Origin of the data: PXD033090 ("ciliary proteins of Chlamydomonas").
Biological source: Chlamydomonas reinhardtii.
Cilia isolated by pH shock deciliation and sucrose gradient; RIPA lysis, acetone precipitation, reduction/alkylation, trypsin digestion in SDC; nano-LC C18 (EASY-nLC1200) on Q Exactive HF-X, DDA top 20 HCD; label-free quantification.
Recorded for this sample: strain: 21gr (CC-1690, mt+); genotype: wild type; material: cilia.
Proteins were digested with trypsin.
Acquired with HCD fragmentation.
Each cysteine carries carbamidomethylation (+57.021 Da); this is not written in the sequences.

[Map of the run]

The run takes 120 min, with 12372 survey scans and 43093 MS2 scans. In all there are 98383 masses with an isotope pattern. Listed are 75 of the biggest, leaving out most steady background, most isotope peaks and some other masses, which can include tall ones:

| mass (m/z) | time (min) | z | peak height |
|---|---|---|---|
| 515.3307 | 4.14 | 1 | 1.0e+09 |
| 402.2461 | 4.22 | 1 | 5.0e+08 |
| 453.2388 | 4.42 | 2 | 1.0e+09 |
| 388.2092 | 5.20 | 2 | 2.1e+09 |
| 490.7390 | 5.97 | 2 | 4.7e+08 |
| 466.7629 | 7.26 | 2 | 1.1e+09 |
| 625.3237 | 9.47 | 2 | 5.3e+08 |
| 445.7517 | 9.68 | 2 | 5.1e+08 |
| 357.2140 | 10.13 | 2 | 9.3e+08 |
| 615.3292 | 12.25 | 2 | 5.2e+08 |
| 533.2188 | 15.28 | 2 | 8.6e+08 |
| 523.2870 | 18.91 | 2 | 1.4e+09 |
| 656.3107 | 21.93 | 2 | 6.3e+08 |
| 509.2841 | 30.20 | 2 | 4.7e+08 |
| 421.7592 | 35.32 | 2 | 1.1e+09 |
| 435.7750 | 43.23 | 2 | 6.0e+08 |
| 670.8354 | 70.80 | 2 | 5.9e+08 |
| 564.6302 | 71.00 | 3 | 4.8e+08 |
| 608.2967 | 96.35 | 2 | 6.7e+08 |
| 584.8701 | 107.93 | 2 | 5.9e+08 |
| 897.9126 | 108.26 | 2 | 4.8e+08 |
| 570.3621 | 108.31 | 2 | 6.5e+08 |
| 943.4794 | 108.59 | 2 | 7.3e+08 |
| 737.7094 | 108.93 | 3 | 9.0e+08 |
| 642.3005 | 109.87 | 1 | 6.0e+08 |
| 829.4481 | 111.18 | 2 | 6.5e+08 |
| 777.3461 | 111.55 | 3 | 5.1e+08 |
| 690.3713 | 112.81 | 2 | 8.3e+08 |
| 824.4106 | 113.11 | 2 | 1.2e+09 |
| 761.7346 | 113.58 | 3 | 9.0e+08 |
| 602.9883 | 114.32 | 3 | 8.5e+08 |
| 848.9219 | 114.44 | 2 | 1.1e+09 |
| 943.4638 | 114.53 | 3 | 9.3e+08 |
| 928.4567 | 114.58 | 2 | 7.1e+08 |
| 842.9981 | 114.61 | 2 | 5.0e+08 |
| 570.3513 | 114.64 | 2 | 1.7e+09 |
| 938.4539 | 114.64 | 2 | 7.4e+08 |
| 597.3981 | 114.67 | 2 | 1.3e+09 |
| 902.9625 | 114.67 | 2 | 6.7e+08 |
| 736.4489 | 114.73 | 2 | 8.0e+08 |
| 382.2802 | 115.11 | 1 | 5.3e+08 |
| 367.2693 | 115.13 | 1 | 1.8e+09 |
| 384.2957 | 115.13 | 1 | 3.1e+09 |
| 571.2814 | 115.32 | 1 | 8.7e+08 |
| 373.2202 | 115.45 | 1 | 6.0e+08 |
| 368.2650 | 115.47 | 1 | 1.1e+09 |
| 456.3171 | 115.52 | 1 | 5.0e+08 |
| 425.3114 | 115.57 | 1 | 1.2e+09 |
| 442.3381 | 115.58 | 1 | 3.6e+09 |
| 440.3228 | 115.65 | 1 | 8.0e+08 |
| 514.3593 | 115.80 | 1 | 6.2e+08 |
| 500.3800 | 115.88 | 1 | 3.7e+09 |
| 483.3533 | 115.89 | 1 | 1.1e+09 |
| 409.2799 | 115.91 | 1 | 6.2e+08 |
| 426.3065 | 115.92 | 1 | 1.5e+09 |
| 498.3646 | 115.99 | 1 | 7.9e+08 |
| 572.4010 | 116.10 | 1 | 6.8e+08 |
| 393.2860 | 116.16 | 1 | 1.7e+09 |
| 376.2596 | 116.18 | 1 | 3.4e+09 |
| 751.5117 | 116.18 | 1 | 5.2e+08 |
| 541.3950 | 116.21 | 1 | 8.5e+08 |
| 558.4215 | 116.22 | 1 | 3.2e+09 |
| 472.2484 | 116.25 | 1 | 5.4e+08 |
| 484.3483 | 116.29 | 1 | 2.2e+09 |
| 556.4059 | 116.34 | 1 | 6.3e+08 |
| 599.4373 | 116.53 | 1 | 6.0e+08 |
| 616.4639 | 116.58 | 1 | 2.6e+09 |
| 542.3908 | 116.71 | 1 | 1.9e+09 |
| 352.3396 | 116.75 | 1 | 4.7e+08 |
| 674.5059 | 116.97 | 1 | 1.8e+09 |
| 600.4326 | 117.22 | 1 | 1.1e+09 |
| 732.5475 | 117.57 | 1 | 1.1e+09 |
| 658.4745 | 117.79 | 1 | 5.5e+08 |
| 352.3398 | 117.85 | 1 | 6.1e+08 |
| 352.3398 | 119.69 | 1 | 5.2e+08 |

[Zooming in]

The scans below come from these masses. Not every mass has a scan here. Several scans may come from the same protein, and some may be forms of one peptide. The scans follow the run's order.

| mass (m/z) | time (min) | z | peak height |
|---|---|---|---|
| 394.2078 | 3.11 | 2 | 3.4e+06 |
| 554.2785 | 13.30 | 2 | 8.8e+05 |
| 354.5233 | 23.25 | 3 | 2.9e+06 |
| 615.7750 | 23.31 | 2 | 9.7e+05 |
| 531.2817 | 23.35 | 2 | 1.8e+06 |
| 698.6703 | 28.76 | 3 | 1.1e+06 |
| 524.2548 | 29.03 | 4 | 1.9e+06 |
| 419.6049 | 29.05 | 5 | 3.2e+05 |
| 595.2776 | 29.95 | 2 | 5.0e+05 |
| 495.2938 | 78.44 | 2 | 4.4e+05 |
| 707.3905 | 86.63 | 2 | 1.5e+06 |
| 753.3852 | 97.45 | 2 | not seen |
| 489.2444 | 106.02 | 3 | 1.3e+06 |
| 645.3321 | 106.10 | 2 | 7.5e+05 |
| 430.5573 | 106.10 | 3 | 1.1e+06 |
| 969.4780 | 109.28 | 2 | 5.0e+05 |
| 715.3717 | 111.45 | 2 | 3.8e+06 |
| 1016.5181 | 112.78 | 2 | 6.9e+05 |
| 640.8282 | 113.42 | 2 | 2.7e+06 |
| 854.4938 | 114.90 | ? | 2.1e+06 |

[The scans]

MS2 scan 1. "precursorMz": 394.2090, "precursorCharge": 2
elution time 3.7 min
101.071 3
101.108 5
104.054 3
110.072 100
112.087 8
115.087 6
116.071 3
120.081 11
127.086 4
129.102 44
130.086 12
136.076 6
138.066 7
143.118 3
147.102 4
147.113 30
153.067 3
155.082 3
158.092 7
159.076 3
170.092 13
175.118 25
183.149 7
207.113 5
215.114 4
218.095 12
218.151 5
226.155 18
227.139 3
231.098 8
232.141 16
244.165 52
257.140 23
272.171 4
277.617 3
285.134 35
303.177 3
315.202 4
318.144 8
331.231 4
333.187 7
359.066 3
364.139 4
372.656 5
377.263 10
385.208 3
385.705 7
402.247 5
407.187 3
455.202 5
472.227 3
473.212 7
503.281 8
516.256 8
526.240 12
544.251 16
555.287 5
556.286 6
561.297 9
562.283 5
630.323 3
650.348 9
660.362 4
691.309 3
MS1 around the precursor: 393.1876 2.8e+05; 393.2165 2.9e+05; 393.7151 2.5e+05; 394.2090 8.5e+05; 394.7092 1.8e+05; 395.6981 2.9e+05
Rank 1: HFSTAPK (high, 99%)
Source protein: Calcium-transporting ATPase (CHLRE_09g388850v5, A0A2K3DDM4)
Matched peaks:
101.071 3 ?
101.108 5 K immonium
104.054 3 ?
110.072 100 H immonium
112.087 8 ?
115.087 6 ?
116.071 3 ?
120.081 11 F immonium
127.086 4 ?
129.102 44 y1-H2O
130.086 12 y1-NH3
136.076 6 ?
138.066 7 ?
143.118 3 ?
147.102 4 ?
147.113 30 y1
153.067 3 ?
155.082 3 ?
158.092 7 ?
159.076 3 ?
170.092 13 ?
175.118 25 ?
183.149 7 ?
207.113 5 ?
215.114 4 ?
218.095 12 ?
218.151 5 ?
226.155 18 y2-H2O
227.139 3 y2-NH3
231.098 8 ?
232.141 16 ?
244.165 52 y2
257.140 23 a2
272.171 4 ?
277.617 3 ?
285.134 35 b2
303.177 3 ?
315.202 4 y3
318.144 8 ?
331.231 4 ?
333.187 7 ?
359.066 3 ?
364.139 4 ?
372.656 5 ?
377.263 10 ?
385.208 3 ?
385.705 7 ?
402.247 5 ?
407.187 3 ?
455.202 5 b4-H2O
472.227 3 ?
473.212 7 b4
503.281 8 y5
516.256 8 a5
526.240 12 b5-H2O
544.251 16 b5
555.287 5 ?
556.286 6 ?
561.297 9 ?
562.283 5 ?
630.323 3 ?
650.348 9 y6
660.362 4 ?
691.309 3 ?

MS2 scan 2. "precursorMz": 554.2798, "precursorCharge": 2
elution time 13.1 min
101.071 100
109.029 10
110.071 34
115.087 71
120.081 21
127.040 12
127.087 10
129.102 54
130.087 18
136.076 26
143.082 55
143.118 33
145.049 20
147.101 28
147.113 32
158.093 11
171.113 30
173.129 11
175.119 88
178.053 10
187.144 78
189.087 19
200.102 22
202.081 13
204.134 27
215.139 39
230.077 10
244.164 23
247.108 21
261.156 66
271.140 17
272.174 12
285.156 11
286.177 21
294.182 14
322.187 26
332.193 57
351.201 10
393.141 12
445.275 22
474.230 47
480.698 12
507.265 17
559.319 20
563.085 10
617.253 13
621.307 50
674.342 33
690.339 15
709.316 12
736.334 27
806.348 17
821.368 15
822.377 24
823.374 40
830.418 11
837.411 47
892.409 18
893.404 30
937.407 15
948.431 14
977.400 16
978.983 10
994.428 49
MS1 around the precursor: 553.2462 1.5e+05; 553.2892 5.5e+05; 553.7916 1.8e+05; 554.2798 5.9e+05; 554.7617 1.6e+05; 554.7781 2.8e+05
Rank 1: AAQYDNLAGGK (fairly high, 90%)
Source protein: Uncharacterized protein (CHLRE_02g085000v5, A0A2K3E0U1)
Matched peaks:
101.071 100 Q immonium
109.029 10 ?
110.071 34 ?
115.087 71 a2
120.081 21 ?
127.040 12 ?
127.087 10 ?
129.102 54 y1-H2O
130.087 18 y1-NH3
136.076 26 Y immonium
143.082 55 b2
143.118 33 ?
145.049 20 ?
147.101 28 ?
147.113 32 y1
158.093 11 ?
171.113 30 ?
173.129 11 ?
175.119 88 ?
178.053 10 ?
187.144 78 ?
189.087 19 ?
200.102 22 ?
202.081 13 ?
204.134 27 y2
215.139 39 ?
230.077 10 ?
244.164 23 ?
247.108 21 ?
261.156 66 y3
271.140 17 b3
272.174 12 ?
285.156 11 ?
286.177 21 ?
294.182 14 ?
322.187 26 ?
332.193 57 y4
351.201 10 ?
393.141 12 int(YDN)
445.275 22 y5
474.230 47 y9-H2O^2
480.698 12 ?
507.265 17 ?
559.319 20 y6
563.085 10 ?
617.253 13 ?
621.307 50 ?
674.342 33 y7
690.339 15 ?
709.316 12 ?
736.334 27 ?
806.348 17 ?
821.368 15 ?
822.377 24 ?
823.374 40 ?
830.418 11 ?
837.411 47 y8
892.409 18 ?
893.404 30 ?
937.407 15 ?
948.431 14 ?
977.400 16 ?
978.983 10 ?
994.428 49 ?

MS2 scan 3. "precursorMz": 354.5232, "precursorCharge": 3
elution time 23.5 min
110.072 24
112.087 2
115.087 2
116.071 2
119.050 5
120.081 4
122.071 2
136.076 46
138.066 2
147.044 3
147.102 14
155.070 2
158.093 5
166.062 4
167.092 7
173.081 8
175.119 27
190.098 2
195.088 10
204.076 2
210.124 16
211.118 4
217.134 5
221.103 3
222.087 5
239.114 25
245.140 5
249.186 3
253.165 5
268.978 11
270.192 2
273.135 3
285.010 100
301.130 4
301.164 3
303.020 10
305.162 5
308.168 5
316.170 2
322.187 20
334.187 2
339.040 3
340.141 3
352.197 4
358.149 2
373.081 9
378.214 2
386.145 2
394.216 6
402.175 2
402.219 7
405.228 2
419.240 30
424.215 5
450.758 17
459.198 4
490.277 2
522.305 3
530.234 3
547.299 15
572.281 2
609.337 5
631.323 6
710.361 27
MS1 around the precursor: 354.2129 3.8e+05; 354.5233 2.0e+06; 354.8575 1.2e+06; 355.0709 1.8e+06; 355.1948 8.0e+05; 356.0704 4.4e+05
Rank 1: LTHYGAPFR (high, 99%)
Source protein: Flagellar associated protein (CHLRE_03g199500v5, A0A2K3DZI2)
Matched peaks:
110.072 24 H immonium
112.087 2 R-NH3 immonium
115.087 2 ?
116.071 2 ?
119.050 5 ?
120.081 4 F immonium
122.071 2 ?
136.076 46 Y immonium
138.066 2 ?
147.044 3 ?
147.102 14 ?
155.070 2 ?
158.093 5 y1-NH3
166.062 4 ?
167.092 7 ?
173.081 8 ?
175.119 27 y1
190.098 2 ?
195.088 10 ?
204.076 2 ?
210.124 16 y3^2
211.118 4 int(TH-CO)
217.134 5 ?
221.103 3 int(TH-H2O)
222.087 5 ?
239.114 25 int(TH)
245.140 5 ?
249.186 3 ?
253.165 5 ?
268.978 11 ?
270.192 2 ?
273.135 3 int(HY-CO)
285.010 100 ?
301.130 4 int(HY)
301.164 3 ?
303.020 10 ?
305.162 5 y2-NH3
308.168 5 ?
316.170 2 ?
322.187 20 y2
334.187 2 b3-H2O
339.040 3 ?
340.141 3 ?
352.197 4 b3
358.149 2 int(HYG)
373.081 9 ?
378.214 2 ?
386.145 2 ?
394.216 6 ?
402.175 2 int(THY)
402.219 7 ?
405.228 2 ?
419.240 30 y3
424.215 5 y7^2
450.758 17 ?
459.198 4 int(THYG)
490.277 2 y4
522.305 3 ?
530.234 3 ?
547.299 15 y5
572.281 2 b5
609.337 5 ?
631.323 6 ?
710.361 27 y6

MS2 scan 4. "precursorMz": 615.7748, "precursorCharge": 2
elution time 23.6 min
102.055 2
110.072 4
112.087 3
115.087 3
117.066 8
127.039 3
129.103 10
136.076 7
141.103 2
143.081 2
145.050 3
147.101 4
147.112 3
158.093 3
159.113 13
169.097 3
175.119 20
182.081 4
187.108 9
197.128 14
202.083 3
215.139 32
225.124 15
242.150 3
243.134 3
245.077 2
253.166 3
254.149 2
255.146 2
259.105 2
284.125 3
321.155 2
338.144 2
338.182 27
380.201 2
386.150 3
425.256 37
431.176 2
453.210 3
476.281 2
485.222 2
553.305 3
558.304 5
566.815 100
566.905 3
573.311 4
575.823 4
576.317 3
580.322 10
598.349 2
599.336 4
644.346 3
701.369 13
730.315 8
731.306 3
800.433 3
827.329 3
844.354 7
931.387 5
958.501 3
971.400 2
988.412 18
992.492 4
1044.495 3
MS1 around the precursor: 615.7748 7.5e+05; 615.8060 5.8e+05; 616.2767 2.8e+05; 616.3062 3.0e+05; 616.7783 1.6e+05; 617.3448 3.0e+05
Rank 1: ELGSNYNDYR (high, 99%)
Source protein: Calcium-transporting ATPase (CHLRE_09g388850v5, A0A2K3DDM4)
Matched peaks:
102.055 2 a1
110.072 4 ?
112.087 3 R-NH3 immonium
115.087 3 ?
117.066 8 ?
127.039 3 ?
129.103 10 ?
136.076 7 Y immonium
141.103 2 ?
143.081 2 ?
145.050 3 ?
147.101 4 ?
147.112 3 ?
158.093 3 y1-NH3
159.113 13 ?
169.097 3 ?
175.119 20 y1
182.081 4 ?
187.108 9 ?
197.128 14 ?
202.083 3 ?
215.139 32 a2
225.124 15 b2-H2O
242.150 3 ?
243.134 3 b2
245.077 2 ?
253.166 3 ?
254.149 2 ?
255.146 2 ?
259.105 2 int(GSN)
284.125 3 ?
321.155 2 y2-NH3
338.144 2 ?
338.182 27 y2
380.201 2 ?
386.150 3 ?
425.256 37 ?
431.176 2 ?
453.210 3 y3
476.281 2 ?
485.222 2 ?
553.305 3 ?
558.304 5 ?
566.815 100 ?
566.905 3 ?
573.311 4 ?
575.823 4 ?
576.317 3 ?
580.322 10 ?
598.349 2 ?
599.336 4 ?
644.346 3 ?
701.369 13 ?
730.315 8 y5
731.306 3 ?
800.433 3 ?
827.329 3 y6-NH3
844.354 7 y6
931.387 5 y7
958.501 3 ?
971.400 2 ?
988.412 18 y8
992.492 4 ?
1044.495 3 ?

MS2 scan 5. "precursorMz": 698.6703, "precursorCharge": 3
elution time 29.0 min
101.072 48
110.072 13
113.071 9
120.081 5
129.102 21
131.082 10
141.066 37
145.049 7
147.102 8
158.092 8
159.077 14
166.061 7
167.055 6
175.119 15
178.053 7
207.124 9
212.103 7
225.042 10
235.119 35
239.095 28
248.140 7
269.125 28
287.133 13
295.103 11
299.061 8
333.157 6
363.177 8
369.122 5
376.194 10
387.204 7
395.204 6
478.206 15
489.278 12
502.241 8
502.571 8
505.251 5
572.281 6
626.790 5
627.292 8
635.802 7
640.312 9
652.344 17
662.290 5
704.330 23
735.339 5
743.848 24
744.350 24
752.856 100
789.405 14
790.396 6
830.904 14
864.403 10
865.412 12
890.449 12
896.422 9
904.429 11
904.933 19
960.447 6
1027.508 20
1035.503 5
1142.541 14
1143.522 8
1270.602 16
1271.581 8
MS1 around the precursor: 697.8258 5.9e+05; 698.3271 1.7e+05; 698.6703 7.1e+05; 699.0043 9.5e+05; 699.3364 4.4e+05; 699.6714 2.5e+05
Rank 1: GTQFGVPHQDHTHYINSR (high, 99%)
Source protein: Flagellar associated protein (CHLRE_03g199500v5, A0A2K3DZI2)
Matched peaks:
101.072 48 Q immonium
110.072 13 H immonium
113.071 9 ?
120.081 5 F immonium
129.102 21 ?
131.082 10 a2
141.066 37 b2-H2O
145.049 7 ?
147.102 8 ?
158.092 8 y1-NH3
159.077 14 b2
166.061 7 ?
167.055 6 ?
175.119 15 y1
178.053 7 ?
207.124 9 int(PH-CO)
212.103 7 ?
225.042 10 ?
235.119 35 int(PH)
239.095 28 ?
248.140 7 ?
269.125 28 b3-H2O
287.133 13 b3
295.103 11 ?
299.061 8 ?
333.157 6 int(QFG)
363.177 8 int(PHQ)
369.122 5 ?
376.194 10 y3
387.204 7 ?
395.204 6 y6^2
478.206 15 int(PHQD)
489.278 12 y4
502.241 8 ?
502.571 8 ?
505.251 5 y8-H2O^2
572.281 6 b6-H2O
626.790 5 y10-H2O^2
627.292 8 y10-NH3^2
635.802 7 y10^2
640.312 9 ?
652.344 17 y5
662.290 5 ?
704.330 23 y11^2
735.339 5 ?
743.848 24 y12-H2O^2
744.350 24 y12-NH3^2
752.856 100 y12^2
789.405 14 y6
790.396 6 ?
830.904 14 y14^2
864.403 10 ?
865.412 12 ?
890.449 12 y7
896.422 9 ?
904.429 11 y15^2
904.933 19 y15^2 M+1
960.447 6 b17^2
1027.508 20 y8
1035.503 5 ?
1142.541 14 y9
1143.522 8 ?
1270.602 16 y10
1271.581 8 ?

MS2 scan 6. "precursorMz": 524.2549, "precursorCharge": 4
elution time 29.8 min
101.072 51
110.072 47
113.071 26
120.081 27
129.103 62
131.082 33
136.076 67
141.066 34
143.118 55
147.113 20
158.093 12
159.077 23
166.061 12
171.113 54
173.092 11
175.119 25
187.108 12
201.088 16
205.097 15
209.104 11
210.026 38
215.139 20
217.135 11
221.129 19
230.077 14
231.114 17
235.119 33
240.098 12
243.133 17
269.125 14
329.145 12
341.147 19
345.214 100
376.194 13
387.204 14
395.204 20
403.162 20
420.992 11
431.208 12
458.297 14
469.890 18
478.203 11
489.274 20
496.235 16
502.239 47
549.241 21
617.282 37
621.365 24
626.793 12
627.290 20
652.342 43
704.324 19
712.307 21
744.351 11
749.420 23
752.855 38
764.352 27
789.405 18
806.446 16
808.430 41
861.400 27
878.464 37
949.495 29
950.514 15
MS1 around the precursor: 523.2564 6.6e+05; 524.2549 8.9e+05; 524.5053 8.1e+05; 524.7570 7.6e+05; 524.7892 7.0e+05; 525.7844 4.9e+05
Same neutral mass as scan 5, at another charge. Shared peaks include that scan's y1, y3, y4, y5, y6, y6^2, y11^2 and y12^2.
Rank 1: GTQFGVPHQDHTHYINSR (fairly high, 90%)
Source protein: Flagellar associated protein (CHLRE_03g199500v5, A0A2K3DZI2)
Matched peaks:
101.072 51 Q immonium
110.072 47 H immonium
113.071 26 ?
120.081 27 F immonium
129.103 62 ?
131.082 33 a2
136.076 67 Y immonium
141.066 34 b2-H2O
143.118 55 ?
147.113 20 ?
158.093 12 y1-NH3
159.077 23 b2
166.061 12 ?
171.113 54 ?
173.092 11 ?
175.119 25 y1
187.108 12 ?
201.088 16 ?
205.097 15 ?
209.104 11 ?
210.026 38 ?
215.139 20 ?
217.135 11 ?
221.129 19 ?
230.077 14 ?
231.114 17 ?
235.119 33 ?
240.098 12 ?
243.133 17 ?
269.125 14 b3-H2O
329.145 12 ?
341.147 19 ?
345.214 100 ?
376.194 13 y3
387.204 14 ?
395.204 20 y6^2
403.162 20 ?
420.992 11 ?
431.208 12 ?
458.297 14 ?
469.890 18 y11^3
478.203 11 int(PHQD)
489.274 20 y4
496.235 16 ?
502.239 47 y12^3
549.241 21 ?
617.282 37 ?
621.365 24 ?
626.793 12 y10-H2O^2
627.290 20 y10-NH3^2
652.342 43 y5
704.324 19 y11^2
712.307 21 ?
744.351 11 y12-NH3^2
749.420 23 ?
752.855 38 y12^2
764.352 27 ?
789.405 18 y6
806.446 16 ?
808.430 41 ?
861.400 27 ?
878.464 37 ?
949.495 29 ?
950.514 15 ?
Likely also present: VAEQYLPTK, charge 2, m/z 524.79; its peaks: y1 = 147.113, b2 = 171.113, y3 = 345.214, y4 = 458.297, y5 = 621.365, y6 = 749.420, y7 = 878.464, y8 = 949.495

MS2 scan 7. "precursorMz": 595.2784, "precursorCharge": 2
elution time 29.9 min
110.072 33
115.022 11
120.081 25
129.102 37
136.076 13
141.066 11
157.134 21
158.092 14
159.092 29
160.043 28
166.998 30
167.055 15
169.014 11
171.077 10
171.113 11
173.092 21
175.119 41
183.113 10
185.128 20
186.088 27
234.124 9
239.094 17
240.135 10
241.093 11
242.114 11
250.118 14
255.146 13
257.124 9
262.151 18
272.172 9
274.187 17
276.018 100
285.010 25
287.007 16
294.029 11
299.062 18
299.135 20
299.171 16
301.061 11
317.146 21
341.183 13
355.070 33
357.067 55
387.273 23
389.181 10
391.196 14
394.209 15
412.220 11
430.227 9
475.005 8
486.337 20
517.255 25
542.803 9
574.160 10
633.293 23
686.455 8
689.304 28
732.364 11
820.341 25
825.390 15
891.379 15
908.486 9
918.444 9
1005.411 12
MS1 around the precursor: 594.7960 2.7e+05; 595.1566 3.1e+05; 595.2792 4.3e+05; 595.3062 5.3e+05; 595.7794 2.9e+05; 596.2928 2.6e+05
Rank 1: LANAMGDMNPR (high, 99%)
Source protein: Kinesin-like protein (FLA8, A7LGV1)
Matched peaks:
110.072 33 ?
115.022 11 ?
120.081 25 ?
129.102 37 ?
136.076 13 ?
141.066 11 ?
157.134 21 a2
158.092 14 y1-NH3
159.092 29 ?
160.043 28 ?
166.998 30 ?
167.055 15 ?
169.014 11 ?
171.077 10 ?
171.113 11 ?
173.092 21 ?
175.119 41 y1
183.113 10 ?
185.128 20 b2
186.088 27 ?
234.124 9 ?
239.094 17 ?
240.135 10 ?
241.093 11 ?
242.114 11 ?
250.118 14 ?
255.146 13 y2-NH3
257.124 9 ?
262.151 18 ?
272.172 9 y2
274.187 17 ?
276.018 100 ?
285.010 25 ?
287.007 16 ?
294.029 11 ?
299.062 18 ?
299.135 20 ?
299.171 16 b3
301.061 11 ?
317.146 21 ?
341.183 13 ?
355.070 33 ?
357.067 55 ?
387.273 23 ?
389.181 10 ?
391.196 14 ?
394.209 15 ?
412.220 11 ?
430.227 9 ?
475.005 8 ?
486.337 20 ?
517.255 25 y4
542.803 9 ?
574.160 10 ?
633.293 23 ?
686.455 8 ?
689.304 28 y6
732.364 11 ?
820.341 25 y7
825.390 15 ?
891.379 15 y8
908.486 9 ?
918.444 9 ?
1005.411 12 ?

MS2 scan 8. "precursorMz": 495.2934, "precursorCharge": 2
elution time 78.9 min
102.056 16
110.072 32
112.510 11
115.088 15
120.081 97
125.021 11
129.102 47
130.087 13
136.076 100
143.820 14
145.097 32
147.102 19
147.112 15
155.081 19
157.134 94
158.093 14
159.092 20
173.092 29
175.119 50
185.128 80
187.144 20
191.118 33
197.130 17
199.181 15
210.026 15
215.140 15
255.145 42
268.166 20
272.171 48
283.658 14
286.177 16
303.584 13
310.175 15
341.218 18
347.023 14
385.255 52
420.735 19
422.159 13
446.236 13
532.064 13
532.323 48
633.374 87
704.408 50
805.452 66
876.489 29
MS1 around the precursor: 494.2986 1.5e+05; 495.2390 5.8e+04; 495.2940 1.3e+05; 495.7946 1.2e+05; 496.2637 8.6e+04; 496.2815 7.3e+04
Rank 1: LATATFLPR (high, 99%)
Source protein: Uncharacterized protein (CHLRE_02g085000v5, A0A2K3E0U1)
Matched peaks:
102.056 16 ?
110.072 32 ?
112.510 11 ?
115.088 15 ?
120.081 97 F immonium
125.021 11 ?
129.102 47 ?
130.087 13 ?
136.076 100 ?
143.820 14 ?
145.097 32 int(AT-CO)
147.102 19 ?
147.112 15 ?
155.081 19 int(AT-H2O)
157.134 94 a2
158.093 14 y1-NH3
159.092 20 ?
173.092 29 int(AT)
175.119 50 y1
185.128 80 b2
187.144 20 ?
191.118 33 ?
197.130 17 ?
199.181 15 ?
210.026 15 ?
215.140 15 ?
255.145 42 y2-NH3
268.166 20 b3-H2O
272.171 48 y2
283.658 14 ?
286.177 16 b3
303.584 13 ?
310.175 15 ?
341.218 18 ?
347.023 14 ?
385.255 52 y3
420.735 19 ?
422.159 13 ?
446.236 13 ?
532.064 13 ?
532.323 48 y4
633.374 87 y5
704.408 50 y6
805.452 66 y7
876.489 29 y8

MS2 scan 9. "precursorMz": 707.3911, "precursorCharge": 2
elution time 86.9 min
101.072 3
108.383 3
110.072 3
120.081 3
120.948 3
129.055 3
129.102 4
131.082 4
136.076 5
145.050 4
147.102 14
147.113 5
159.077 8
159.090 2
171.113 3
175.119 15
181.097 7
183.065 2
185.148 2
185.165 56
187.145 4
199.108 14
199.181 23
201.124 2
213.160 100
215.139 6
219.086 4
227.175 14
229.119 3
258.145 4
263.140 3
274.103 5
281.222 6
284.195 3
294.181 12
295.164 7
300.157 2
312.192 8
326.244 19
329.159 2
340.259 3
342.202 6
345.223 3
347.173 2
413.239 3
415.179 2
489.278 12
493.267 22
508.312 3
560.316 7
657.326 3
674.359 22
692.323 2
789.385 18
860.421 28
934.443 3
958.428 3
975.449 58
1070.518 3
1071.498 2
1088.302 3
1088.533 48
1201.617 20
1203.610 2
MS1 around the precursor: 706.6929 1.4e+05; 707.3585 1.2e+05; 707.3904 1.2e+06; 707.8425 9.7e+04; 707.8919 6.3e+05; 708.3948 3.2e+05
Rank 1: VLILDADNAGSAVR (high, 99%)
Source protein: Uncharacterized protein (CHLRE_17g706600v5, A0A2K3CPA4)
Matched peaks:
101.072 3 ?
108.383 3 ?
110.072 3 ?
120.081 3 ?
120.948 3 ?
129.055 3 ?
129.102 4 ?
131.082 4 int(SA-CO)
136.076 5 ?
145.050 4 ?
147.102 14 ?
147.113 5 ?
159.077 8 int(SA)
159.090 2 ?
171.113 3 int(AV)
175.119 15 y1
181.097 7 ?
183.065 2 ?
185.148 2 ?
185.165 56 a2
187.145 4 ?
199.108 14 ?
199.181 23 int(LI-CO)
201.124 2 int(LD-CO)
213.160 100 b2
215.139 6 ?
219.086 4 ?
227.175 14 int(LI)
229.119 3 int(LD)
258.145 4 int(SAV)
263.140 3 ?
274.103 5 ?
281.222 6 ?
284.195 3 ?
294.181 12 ?
295.164 7 ?
300.157 2 int(LDA)
312.192 8 ?
326.244 19 b3
329.159 2 ?
340.259 3 int(LIL)
342.202 6 int(ILD)
345.223 3 y3
347.173 2 ?
413.239 3 int(ILDA)
415.179 2 int(LDAD)
489.278 12 y5
493.267 22 ?
508.312 3 ?
560.316 7 y6
657.326 3 y7-NH3
674.359 22 y7
692.323 2 ?
789.385 18 y8
860.421 28 y9
934.443 3 ?
958.428 3 y10-NH3
975.449 58 y10
1070.518 3 y11-H2O
1071.498 2 y11-NH3
1088.302 3 ?
1088.533 48 y11
1201.617 20 y12
1203.610 2 ?

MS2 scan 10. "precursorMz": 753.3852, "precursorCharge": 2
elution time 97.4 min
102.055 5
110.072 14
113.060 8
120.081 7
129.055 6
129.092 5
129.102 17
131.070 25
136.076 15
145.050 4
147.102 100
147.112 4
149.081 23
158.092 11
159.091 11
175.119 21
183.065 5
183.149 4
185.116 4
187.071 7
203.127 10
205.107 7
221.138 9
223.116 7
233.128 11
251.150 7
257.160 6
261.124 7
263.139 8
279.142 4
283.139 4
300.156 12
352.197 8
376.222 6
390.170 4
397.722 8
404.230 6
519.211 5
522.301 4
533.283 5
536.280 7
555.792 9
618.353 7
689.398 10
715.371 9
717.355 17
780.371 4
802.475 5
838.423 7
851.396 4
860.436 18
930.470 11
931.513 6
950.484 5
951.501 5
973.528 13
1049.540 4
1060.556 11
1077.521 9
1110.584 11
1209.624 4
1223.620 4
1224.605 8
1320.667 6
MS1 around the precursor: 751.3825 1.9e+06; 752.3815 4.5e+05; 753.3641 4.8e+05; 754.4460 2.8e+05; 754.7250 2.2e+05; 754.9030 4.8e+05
Rank 1: NAPYEELASGSIVR (high, 99%)
Source protein: PAS domain-containing protein (CHLRE_05g233650v5, A0A2K3DRY5)
Matched peaks:
102.055 5 E immonium
110.072 14 ?
113.060 8 ?
120.081 7 ?
129.055 6 ?
129.092 5 ?
129.102 17 ?
131.070 25 ?
136.076 15 Y immonium
145.050 4 ?
147.102 100 ?
147.112 4 ?
149.081 23 ?
158.092 11 a2
159.091 11 ?
175.119 21 y1
183.065 5 ?
183.149 4 ?
185.116 4 ?
187.071 7 ?
203.127 10 ?
205.107 7 ?
221.138 9 ?
223.116 7 ?
233.128 11 ?
251.150 7 ?
257.160 6 y2-NH3
261.124 7 ?
263.139 8 ?
279.142 4 ?
283.139 4 b3
300.156 12 ?
352.197 8 ?
376.222 6 ?
390.170 4 ?
397.722 8 ?
404.230 6 ?
519.211 5 ?
522.301 4 ?
533.283 5 ?
536.280 7 ?
555.792 9 ?
618.353 7 y6
689.398 10 y7
715.371 9 ?
717.355 17 ?
780.371 4 ?
802.475 5 y8
838.423 7 ?
851.396 4 ?
860.436 18 ?
930.470 11 ?
931.513 6 y9
950.484 5 ?
951.501 5 ?
973.528 13 ?
1049.540 4 ?
1060.556 11 y10
1077.521 9 ?
1110.584 11 ?
1209.624 4 ?
1223.620 4 y11
1224.605 8 ?
1320.667 6 y12

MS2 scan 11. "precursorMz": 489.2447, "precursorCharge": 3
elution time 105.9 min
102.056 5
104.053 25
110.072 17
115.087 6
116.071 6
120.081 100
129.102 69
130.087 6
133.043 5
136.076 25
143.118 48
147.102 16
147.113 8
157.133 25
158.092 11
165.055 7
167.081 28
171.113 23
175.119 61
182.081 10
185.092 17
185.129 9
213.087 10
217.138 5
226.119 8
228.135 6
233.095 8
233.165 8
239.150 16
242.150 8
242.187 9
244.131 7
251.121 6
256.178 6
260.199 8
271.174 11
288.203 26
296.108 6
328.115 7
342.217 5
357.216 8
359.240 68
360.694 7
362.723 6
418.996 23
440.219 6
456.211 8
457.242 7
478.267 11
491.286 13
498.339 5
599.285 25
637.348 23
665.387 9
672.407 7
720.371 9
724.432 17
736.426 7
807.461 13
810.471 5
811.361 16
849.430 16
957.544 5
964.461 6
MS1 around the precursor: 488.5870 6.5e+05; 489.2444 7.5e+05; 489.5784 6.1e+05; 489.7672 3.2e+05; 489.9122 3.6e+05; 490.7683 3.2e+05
Rank 1: EMLKDPDFMALR (high, 99%)
Source protein: Calcium-transporting ATPase (CHLRE_09g388850v5, A0A2K3DDM4)
Matched peaks:
102.056 5 a1
104.053 25 M immonium
110.072 17 ?
115.087 6 ?
116.071 6 ?
120.081 100 F immonium
129.102 69 ?
130.087 6 ?
133.043 5 ?
136.076 25 ?
143.118 48 ?
147.102 16 ?
147.113 8 ?
157.133 25 int(AL-CO)
158.092 11 y1-NH3
165.055 7 ?
167.081 28 ?
171.113 23 ?
175.119 61 y1
182.081 10 ?
185.092 17 int(DP-CO)
185.129 9 int(AL)
213.087 10 int(DP)
217.138 5 ?
226.119 8 ?
228.135 6 ?
233.095 8 a2
233.165 8 ?
239.150 16 ?
242.150 8 ?
242.187 9 int(LK)
244.131 7 int(KD)
251.121 6 ?
256.178 6 ?
260.199 8 ?
271.174 11 y2-NH3
288.203 26 y2
296.108 6 ?
328.115 7 int(DPD)
342.217 5 y3-NH3
357.216 8 int(LKD)
359.240 68 y3
360.694 7 ?
362.723 6 ?
418.996 23 ?
440.219 6 ?
456.211 8 int(KDPD)
457.242 7 ?
478.267 11 ?
491.286 13 ?
498.339 5 ?
599.285 25 b5-H2O
637.348 23 y5
665.387 9 ?
672.407 7 ?
720.371 9 ?
724.432 17 ?
736.426 7 ?
807.461 13 ?
810.471 5 ?
811.361 16 b7-H2O
849.430 16 y7
957.544 5 ?
964.461 6 y8

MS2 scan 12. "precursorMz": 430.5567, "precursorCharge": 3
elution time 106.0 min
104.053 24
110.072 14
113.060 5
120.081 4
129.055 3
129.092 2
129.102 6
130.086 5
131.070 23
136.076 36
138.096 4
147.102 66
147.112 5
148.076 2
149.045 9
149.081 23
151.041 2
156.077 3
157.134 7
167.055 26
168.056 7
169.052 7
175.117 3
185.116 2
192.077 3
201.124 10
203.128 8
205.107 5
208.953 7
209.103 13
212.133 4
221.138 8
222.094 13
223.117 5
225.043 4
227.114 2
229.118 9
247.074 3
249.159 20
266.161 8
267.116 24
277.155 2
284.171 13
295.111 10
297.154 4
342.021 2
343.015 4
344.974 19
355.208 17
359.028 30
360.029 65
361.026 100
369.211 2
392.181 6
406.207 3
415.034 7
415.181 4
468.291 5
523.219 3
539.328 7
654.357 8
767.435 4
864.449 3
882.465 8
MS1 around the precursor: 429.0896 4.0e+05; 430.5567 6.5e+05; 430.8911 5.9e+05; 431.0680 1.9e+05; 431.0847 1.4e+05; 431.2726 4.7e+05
Rank 1: MYIDLDAIAHK (high, 99%)
Source protein: Uncharacterized protein (CHLRE_17g706600v5, A0A2K3CPA4)
Matched peaks:
104.053 24 M immonium
110.072 14 H immonium
113.060 5 ?
120.081 4 ?
129.055 3 ?
129.092 2 ?
129.102 6 y1-H2O
130.086 5 y1-NH3
131.070 23 ?
136.076 36 Y immonium
138.096 4 ?
147.102 66 ?
147.112 5 y1
148.076 2 ?
149.045 9 ?
149.081 23 ?
151.041 2 ?
156.077 3 ?
157.134 7 ?
167.055 26 ?
168.056 7 ?
169.052 7 ?
175.117 3 ?
185.116 2 ?
192.077 3 ?
201.124 10 ?
203.128 8 ?
205.107 5 ?
208.953 7 ?
209.103 13 ?
212.133 4 ?
221.138 8 ?
222.094 13 ?
223.117 5 ?
225.043 4 ?
227.114 2 ?
229.118 9 ?
247.074 3 ?
249.159 20 ?
266.161 8 y2-H2O
267.116 24 a2
277.155 2 ?
284.171 13 y2
295.111 10 b2
297.154 4 ?
342.021 2 ?
343.015 4 ?
344.974 19 ?
355.208 17 y3
359.028 30 ?
360.029 65 ?
361.026 100 ?
369.211 2 ?
392.181 6 int(YID)
406.207 3 ?
415.034 7 ?
415.181 4 int(DLDA)
468.291 5 y4
523.219 3 b4
539.328 7 y5
654.357 8 y6
767.435 4 y7
864.449 3 y8-H2O
882.465 8 y8

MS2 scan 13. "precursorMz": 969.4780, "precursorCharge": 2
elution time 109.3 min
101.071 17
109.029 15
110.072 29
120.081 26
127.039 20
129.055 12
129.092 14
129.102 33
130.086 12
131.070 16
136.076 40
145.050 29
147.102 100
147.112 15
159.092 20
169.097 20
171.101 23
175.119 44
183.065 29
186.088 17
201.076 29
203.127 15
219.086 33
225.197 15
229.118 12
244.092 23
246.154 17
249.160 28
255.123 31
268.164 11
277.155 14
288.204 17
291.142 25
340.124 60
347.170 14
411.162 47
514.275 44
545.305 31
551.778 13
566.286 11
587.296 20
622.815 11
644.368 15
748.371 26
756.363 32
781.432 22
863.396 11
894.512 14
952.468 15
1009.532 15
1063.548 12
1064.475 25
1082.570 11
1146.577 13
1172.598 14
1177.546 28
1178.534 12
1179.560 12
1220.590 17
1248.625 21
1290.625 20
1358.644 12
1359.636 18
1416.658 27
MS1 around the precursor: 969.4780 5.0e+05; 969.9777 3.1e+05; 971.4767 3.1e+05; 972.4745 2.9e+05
Rank 1: YLGEGQLLNSDSFPGNAR (high, 99%)
Source protein: NADP-dependent glyceraldehyde-3-phosphate dehydrogenase (CHLRE_12g556600v5, A0A2K3D5S6)
Matched peaks:
101.071 17 Q immonium
109.029 15 ?
110.072 29 ?
120.081 26 F immonium
127.039 20 ?
129.055 12 ?
129.092 14 ?
129.102 33 ?
130.086 12 ?
131.070 16 ?
136.076 40 Y immonium
145.050 29 ?
147.102 100 ?
147.112 15 ?
159.092 20 ?
169.097 20 ?
171.101 23 ?
175.119 44 y1
183.065 29 ?
186.088 17 ?
201.076 29 ?
203.127 15 ?
219.086 33 ?
225.197 15 ?
229.118 12 ?
244.092 23 int(GEG)
246.154 17 y2
249.160 28 a2
255.123 31 ?
268.164 11 ?
277.155 14 b2
288.204 17 ?
291.142 25 ?
340.124 60 ?
347.170 14 ?
411.162 47 ?
514.275 44 y5
545.305 31 ?
551.778 13 ?
566.286 11 ?
587.296 20 ?
622.815 11 ?
644.368 15 ?
748.371 26 y7
756.363 32 ?
781.432 22 ?
863.396 11 y8
894.512 14 ?
952.468 15 ?
1009.532 15 ?
1063.548 12 ?
1064.475 25 y10
1082.570 11 ?
1146.577 13 ?
1172.598 14 ?
1177.546 28 y11
1178.534 12 ?
1179.560 12 ?
1220.590 17 ?
1248.625 21 ?
1290.625 20 y12
1358.644 12 ?
1359.636 18 ?
1416.658 27 ?

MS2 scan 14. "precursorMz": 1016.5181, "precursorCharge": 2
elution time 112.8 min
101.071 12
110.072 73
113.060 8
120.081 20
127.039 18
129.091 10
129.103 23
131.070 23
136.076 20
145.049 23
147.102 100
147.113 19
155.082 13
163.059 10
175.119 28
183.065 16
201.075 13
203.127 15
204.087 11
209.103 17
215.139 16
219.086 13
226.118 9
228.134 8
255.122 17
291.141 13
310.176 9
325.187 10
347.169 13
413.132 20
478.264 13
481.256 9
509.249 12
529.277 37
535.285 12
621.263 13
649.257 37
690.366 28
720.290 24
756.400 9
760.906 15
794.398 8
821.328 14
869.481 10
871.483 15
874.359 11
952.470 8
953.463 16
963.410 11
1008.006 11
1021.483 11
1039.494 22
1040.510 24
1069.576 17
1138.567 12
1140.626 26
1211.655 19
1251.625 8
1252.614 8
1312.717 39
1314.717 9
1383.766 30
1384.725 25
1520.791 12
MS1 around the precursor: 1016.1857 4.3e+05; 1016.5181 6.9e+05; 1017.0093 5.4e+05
Rank 1: (-17.03)-QGEDVHATAASLLNLPAGER (fairly high, 90%)
Source protein: Uncharacterized protein (CHLRE_17g706600v5, A0A2K3CPA4)
Matched peaks:
101.071 12 Q immonium
110.072 73 H immonium
113.060 8 ?
120.081 20 ?
127.039 18 ?
129.091 10 ?
129.103 23 ?
131.070 23 ?
136.076 20 ?
145.049 23 ?
147.102 100 ?
147.113 19 ?
155.082 13 ?
163.059 10 ?
175.119 28 y1
183.065 16 ?
201.075 13 ?
203.127 15 ?
204.087 11 ?
209.103 17 ?
215.139 16 ?
219.086 13 ?
226.118 9 int(PAG)
228.134 8 ?
255.122 17 ?
291.141 13 ?
310.176 9 ?
325.187 10 int(NLP)
347.169 13 ?
413.132 20 b4
478.264 13 ?
481.256 9 ?
509.249 12 ?
529.277 37 y5
535.285 12 ?
621.263 13 a6
649.257 37 b6
690.366 28 ?
720.290 24 b7
756.400 9 y7
760.906 15 y15^2
794.398 8 ?
821.328 14 b8
869.481 10 y8
871.483 15 ?
874.359 11 b9-H2O
952.470 8 y19-NH3^2
953.463 16 ?
963.410 11 b10
1008.006 11 precursor-NH3^2
1021.483 11 ?
1039.494 22 ?
1040.510 24 ?
1069.576 17 ?
1138.567 12 ?
1140.626 26 y11
1211.655 19 y12
1251.625 8 ?
1252.614 8 ?
1312.717 39 y13
1314.717 9 ?
1383.766 30 y14
1384.725 25 ?
1520.791 12 y15

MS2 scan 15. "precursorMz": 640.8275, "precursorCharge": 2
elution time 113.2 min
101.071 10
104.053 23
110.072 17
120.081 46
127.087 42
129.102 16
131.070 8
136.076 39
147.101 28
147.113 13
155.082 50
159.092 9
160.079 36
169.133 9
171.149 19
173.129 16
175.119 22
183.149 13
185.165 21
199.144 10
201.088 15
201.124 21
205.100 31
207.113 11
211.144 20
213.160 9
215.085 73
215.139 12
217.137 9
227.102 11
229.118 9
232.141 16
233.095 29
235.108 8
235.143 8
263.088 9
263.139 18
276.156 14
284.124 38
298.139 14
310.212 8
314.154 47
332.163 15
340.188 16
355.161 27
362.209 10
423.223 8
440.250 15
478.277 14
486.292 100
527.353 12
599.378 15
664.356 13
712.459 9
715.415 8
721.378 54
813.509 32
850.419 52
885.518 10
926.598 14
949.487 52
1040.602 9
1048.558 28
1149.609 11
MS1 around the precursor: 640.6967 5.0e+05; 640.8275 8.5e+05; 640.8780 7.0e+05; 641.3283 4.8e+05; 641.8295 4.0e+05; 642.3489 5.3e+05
Rank 1: MTVVEGWFVGR (high, 99%)
Source protein: Calcium-transporting ATPase (CHLRE_09g388850v5, A0A2K3DDM4)
Matched peaks:
101.071 10 ?
104.053 23 M immonium
110.072 17 ?
120.081 46 F immonium
127.087 42 ?
129.102 16 ?
131.070 8 ?
136.076 39 ?
147.101 28 ?
147.113 13 ?
155.082 50 ?
159.092 9 W immonium
160.079 36 ?
169.133 9 ?
171.149 19 ?
173.129 16 ?
175.119 22 y1
183.149 13 ?
185.165 21 ?
199.144 10 ?
201.088 15 ?
201.124 21 ?
205.100 31 a2
207.113 11 ?
211.144 20 ?
213.160 9 ?
215.085 73 b2-H2O
215.139 12 ?
217.137 9 ?
227.102 11 ?
229.118 9 ?
232.141 16 y2
233.095 29 b2
235.108 8 ?
235.143 8 ?
263.088 9 ?
263.139 18 ?
276.156 14 ?
284.124 38 ?
298.139 14 ?
310.212 8 ?
314.154 47 b3-H2O
332.163 15 b3
340.188 16 ?
355.161 27 ?
362.209 10 ?
423.223 8 ?
440.250 15 ?
478.277 14 y4
486.292 100 ?
527.353 12 ?
599.378 15 ?
664.356 13 y5
712.459 9 ?
715.415 8 ?
721.378 54 y6
813.509 32 ?
850.419 52 y7
885.518 10 ?
926.598 14 ?
949.487 52 y8
1040.602 9 ?
1048.558 28 y9
1149.609 11 y10

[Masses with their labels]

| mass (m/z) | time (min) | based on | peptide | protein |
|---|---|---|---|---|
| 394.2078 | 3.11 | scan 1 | HFSTAPK | Calcium-transporting ATPase (A0A2K3DDM4) |
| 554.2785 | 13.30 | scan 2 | AAQYDNLAGGK | Uncharacterized protein (A0A2K3E0U1) |
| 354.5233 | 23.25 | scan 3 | LTHYGAPFR | Flagellar associated protein (A0A2K3DZI2) |
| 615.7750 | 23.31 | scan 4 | ELGSNYNDYR | Calcium-transporting ATPase (A0A2K3DDM4) |
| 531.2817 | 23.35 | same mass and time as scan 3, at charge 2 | LTHYGAPFR | Flagellar associated protein (A0A2K3DZI2) |
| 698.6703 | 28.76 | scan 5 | GTQFGVPHQDHTHYINSR | Flagellar associated protein (A0A2K3DZI2) |
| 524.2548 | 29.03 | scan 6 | GTQFGVPHQDHTHYINSR | Flagellar associated protein (A0A2K3DZI2) |
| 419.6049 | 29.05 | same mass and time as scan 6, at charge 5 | GTQFGVPHQDHTHYINSR | Flagellar associated protein (A0A2K3DZI2) |
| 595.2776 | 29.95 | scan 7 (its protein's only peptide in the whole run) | LANAMGDMNPR | FLA8 (rests on one peptide) |
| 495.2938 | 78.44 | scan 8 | LATATFLPR | Uncharacterized protein (A0A2K3E0U1) |
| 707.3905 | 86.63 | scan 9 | VLILDADNAGSAVR | Uncharacterized protein (A0A2K3CPA4) |
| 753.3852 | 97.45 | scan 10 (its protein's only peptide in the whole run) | NAPYEELASGSIVR | PAS domain-containing protein (A0A2K3DRY5) (rests on one peptide) |
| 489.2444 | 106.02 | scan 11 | EMLKDPDFMALR | Calcium-transporting ATPase (A0A2K3DDM4) |
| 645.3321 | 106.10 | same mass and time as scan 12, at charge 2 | MYIDLDAIAHK | Uncharacterized protein (A0A2K3CPA4) |
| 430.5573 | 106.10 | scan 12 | MYIDLDAIAHK | Uncharacterized protein (A0A2K3CPA4) |
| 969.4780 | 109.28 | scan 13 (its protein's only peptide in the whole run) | YLGEGQLLNSDSFPGNAR | NADP-dependent glyceraldehyde-3-phosphate dehydrogenase (A0A2K3D5S6) (rests on one peptide) |
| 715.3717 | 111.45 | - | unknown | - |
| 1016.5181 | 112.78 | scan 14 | (-17.03)-QGEDVHATAASLLNLPAGER | Uncharacterized protein (A0A2K3CPA4) |
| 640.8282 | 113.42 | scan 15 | MTVVEGWFVGR | Calcium-transporting ATPase (A0A2K3DDM4) |
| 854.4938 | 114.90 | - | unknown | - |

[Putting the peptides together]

- Scans 1, 4, 11 and 15: 4 peptides of Calcium-transporting ATPase (CHLRE_09g388850v5, A0A2K3DDM4). These scans cover residues 393-410, 460-469 and 649-660 of its 1168 residues.
- Scans 2 and 8: 2 peptides of Uncharacterized protein (CHLRE_02g085000v5, A0A2K3E0U1). These scans cover residues 696-706 and 1216-1224 of its 1439 residues.
- Scans 3, 5 and 6: 2 peptides of Flagellar associated protein (CHLRE_03g199500v5, A0A2K3DZI2). These scans cover residues 404-421 and 469-477 of its 483 residues.
- Scans 9, 12 and 14: 3 peptides of Uncharacterized protein (CHLRE_17g706600v5, A0A2K3CPA4). These scans cover residues 18-31, 38-57 and 76-86 of its 166 residues.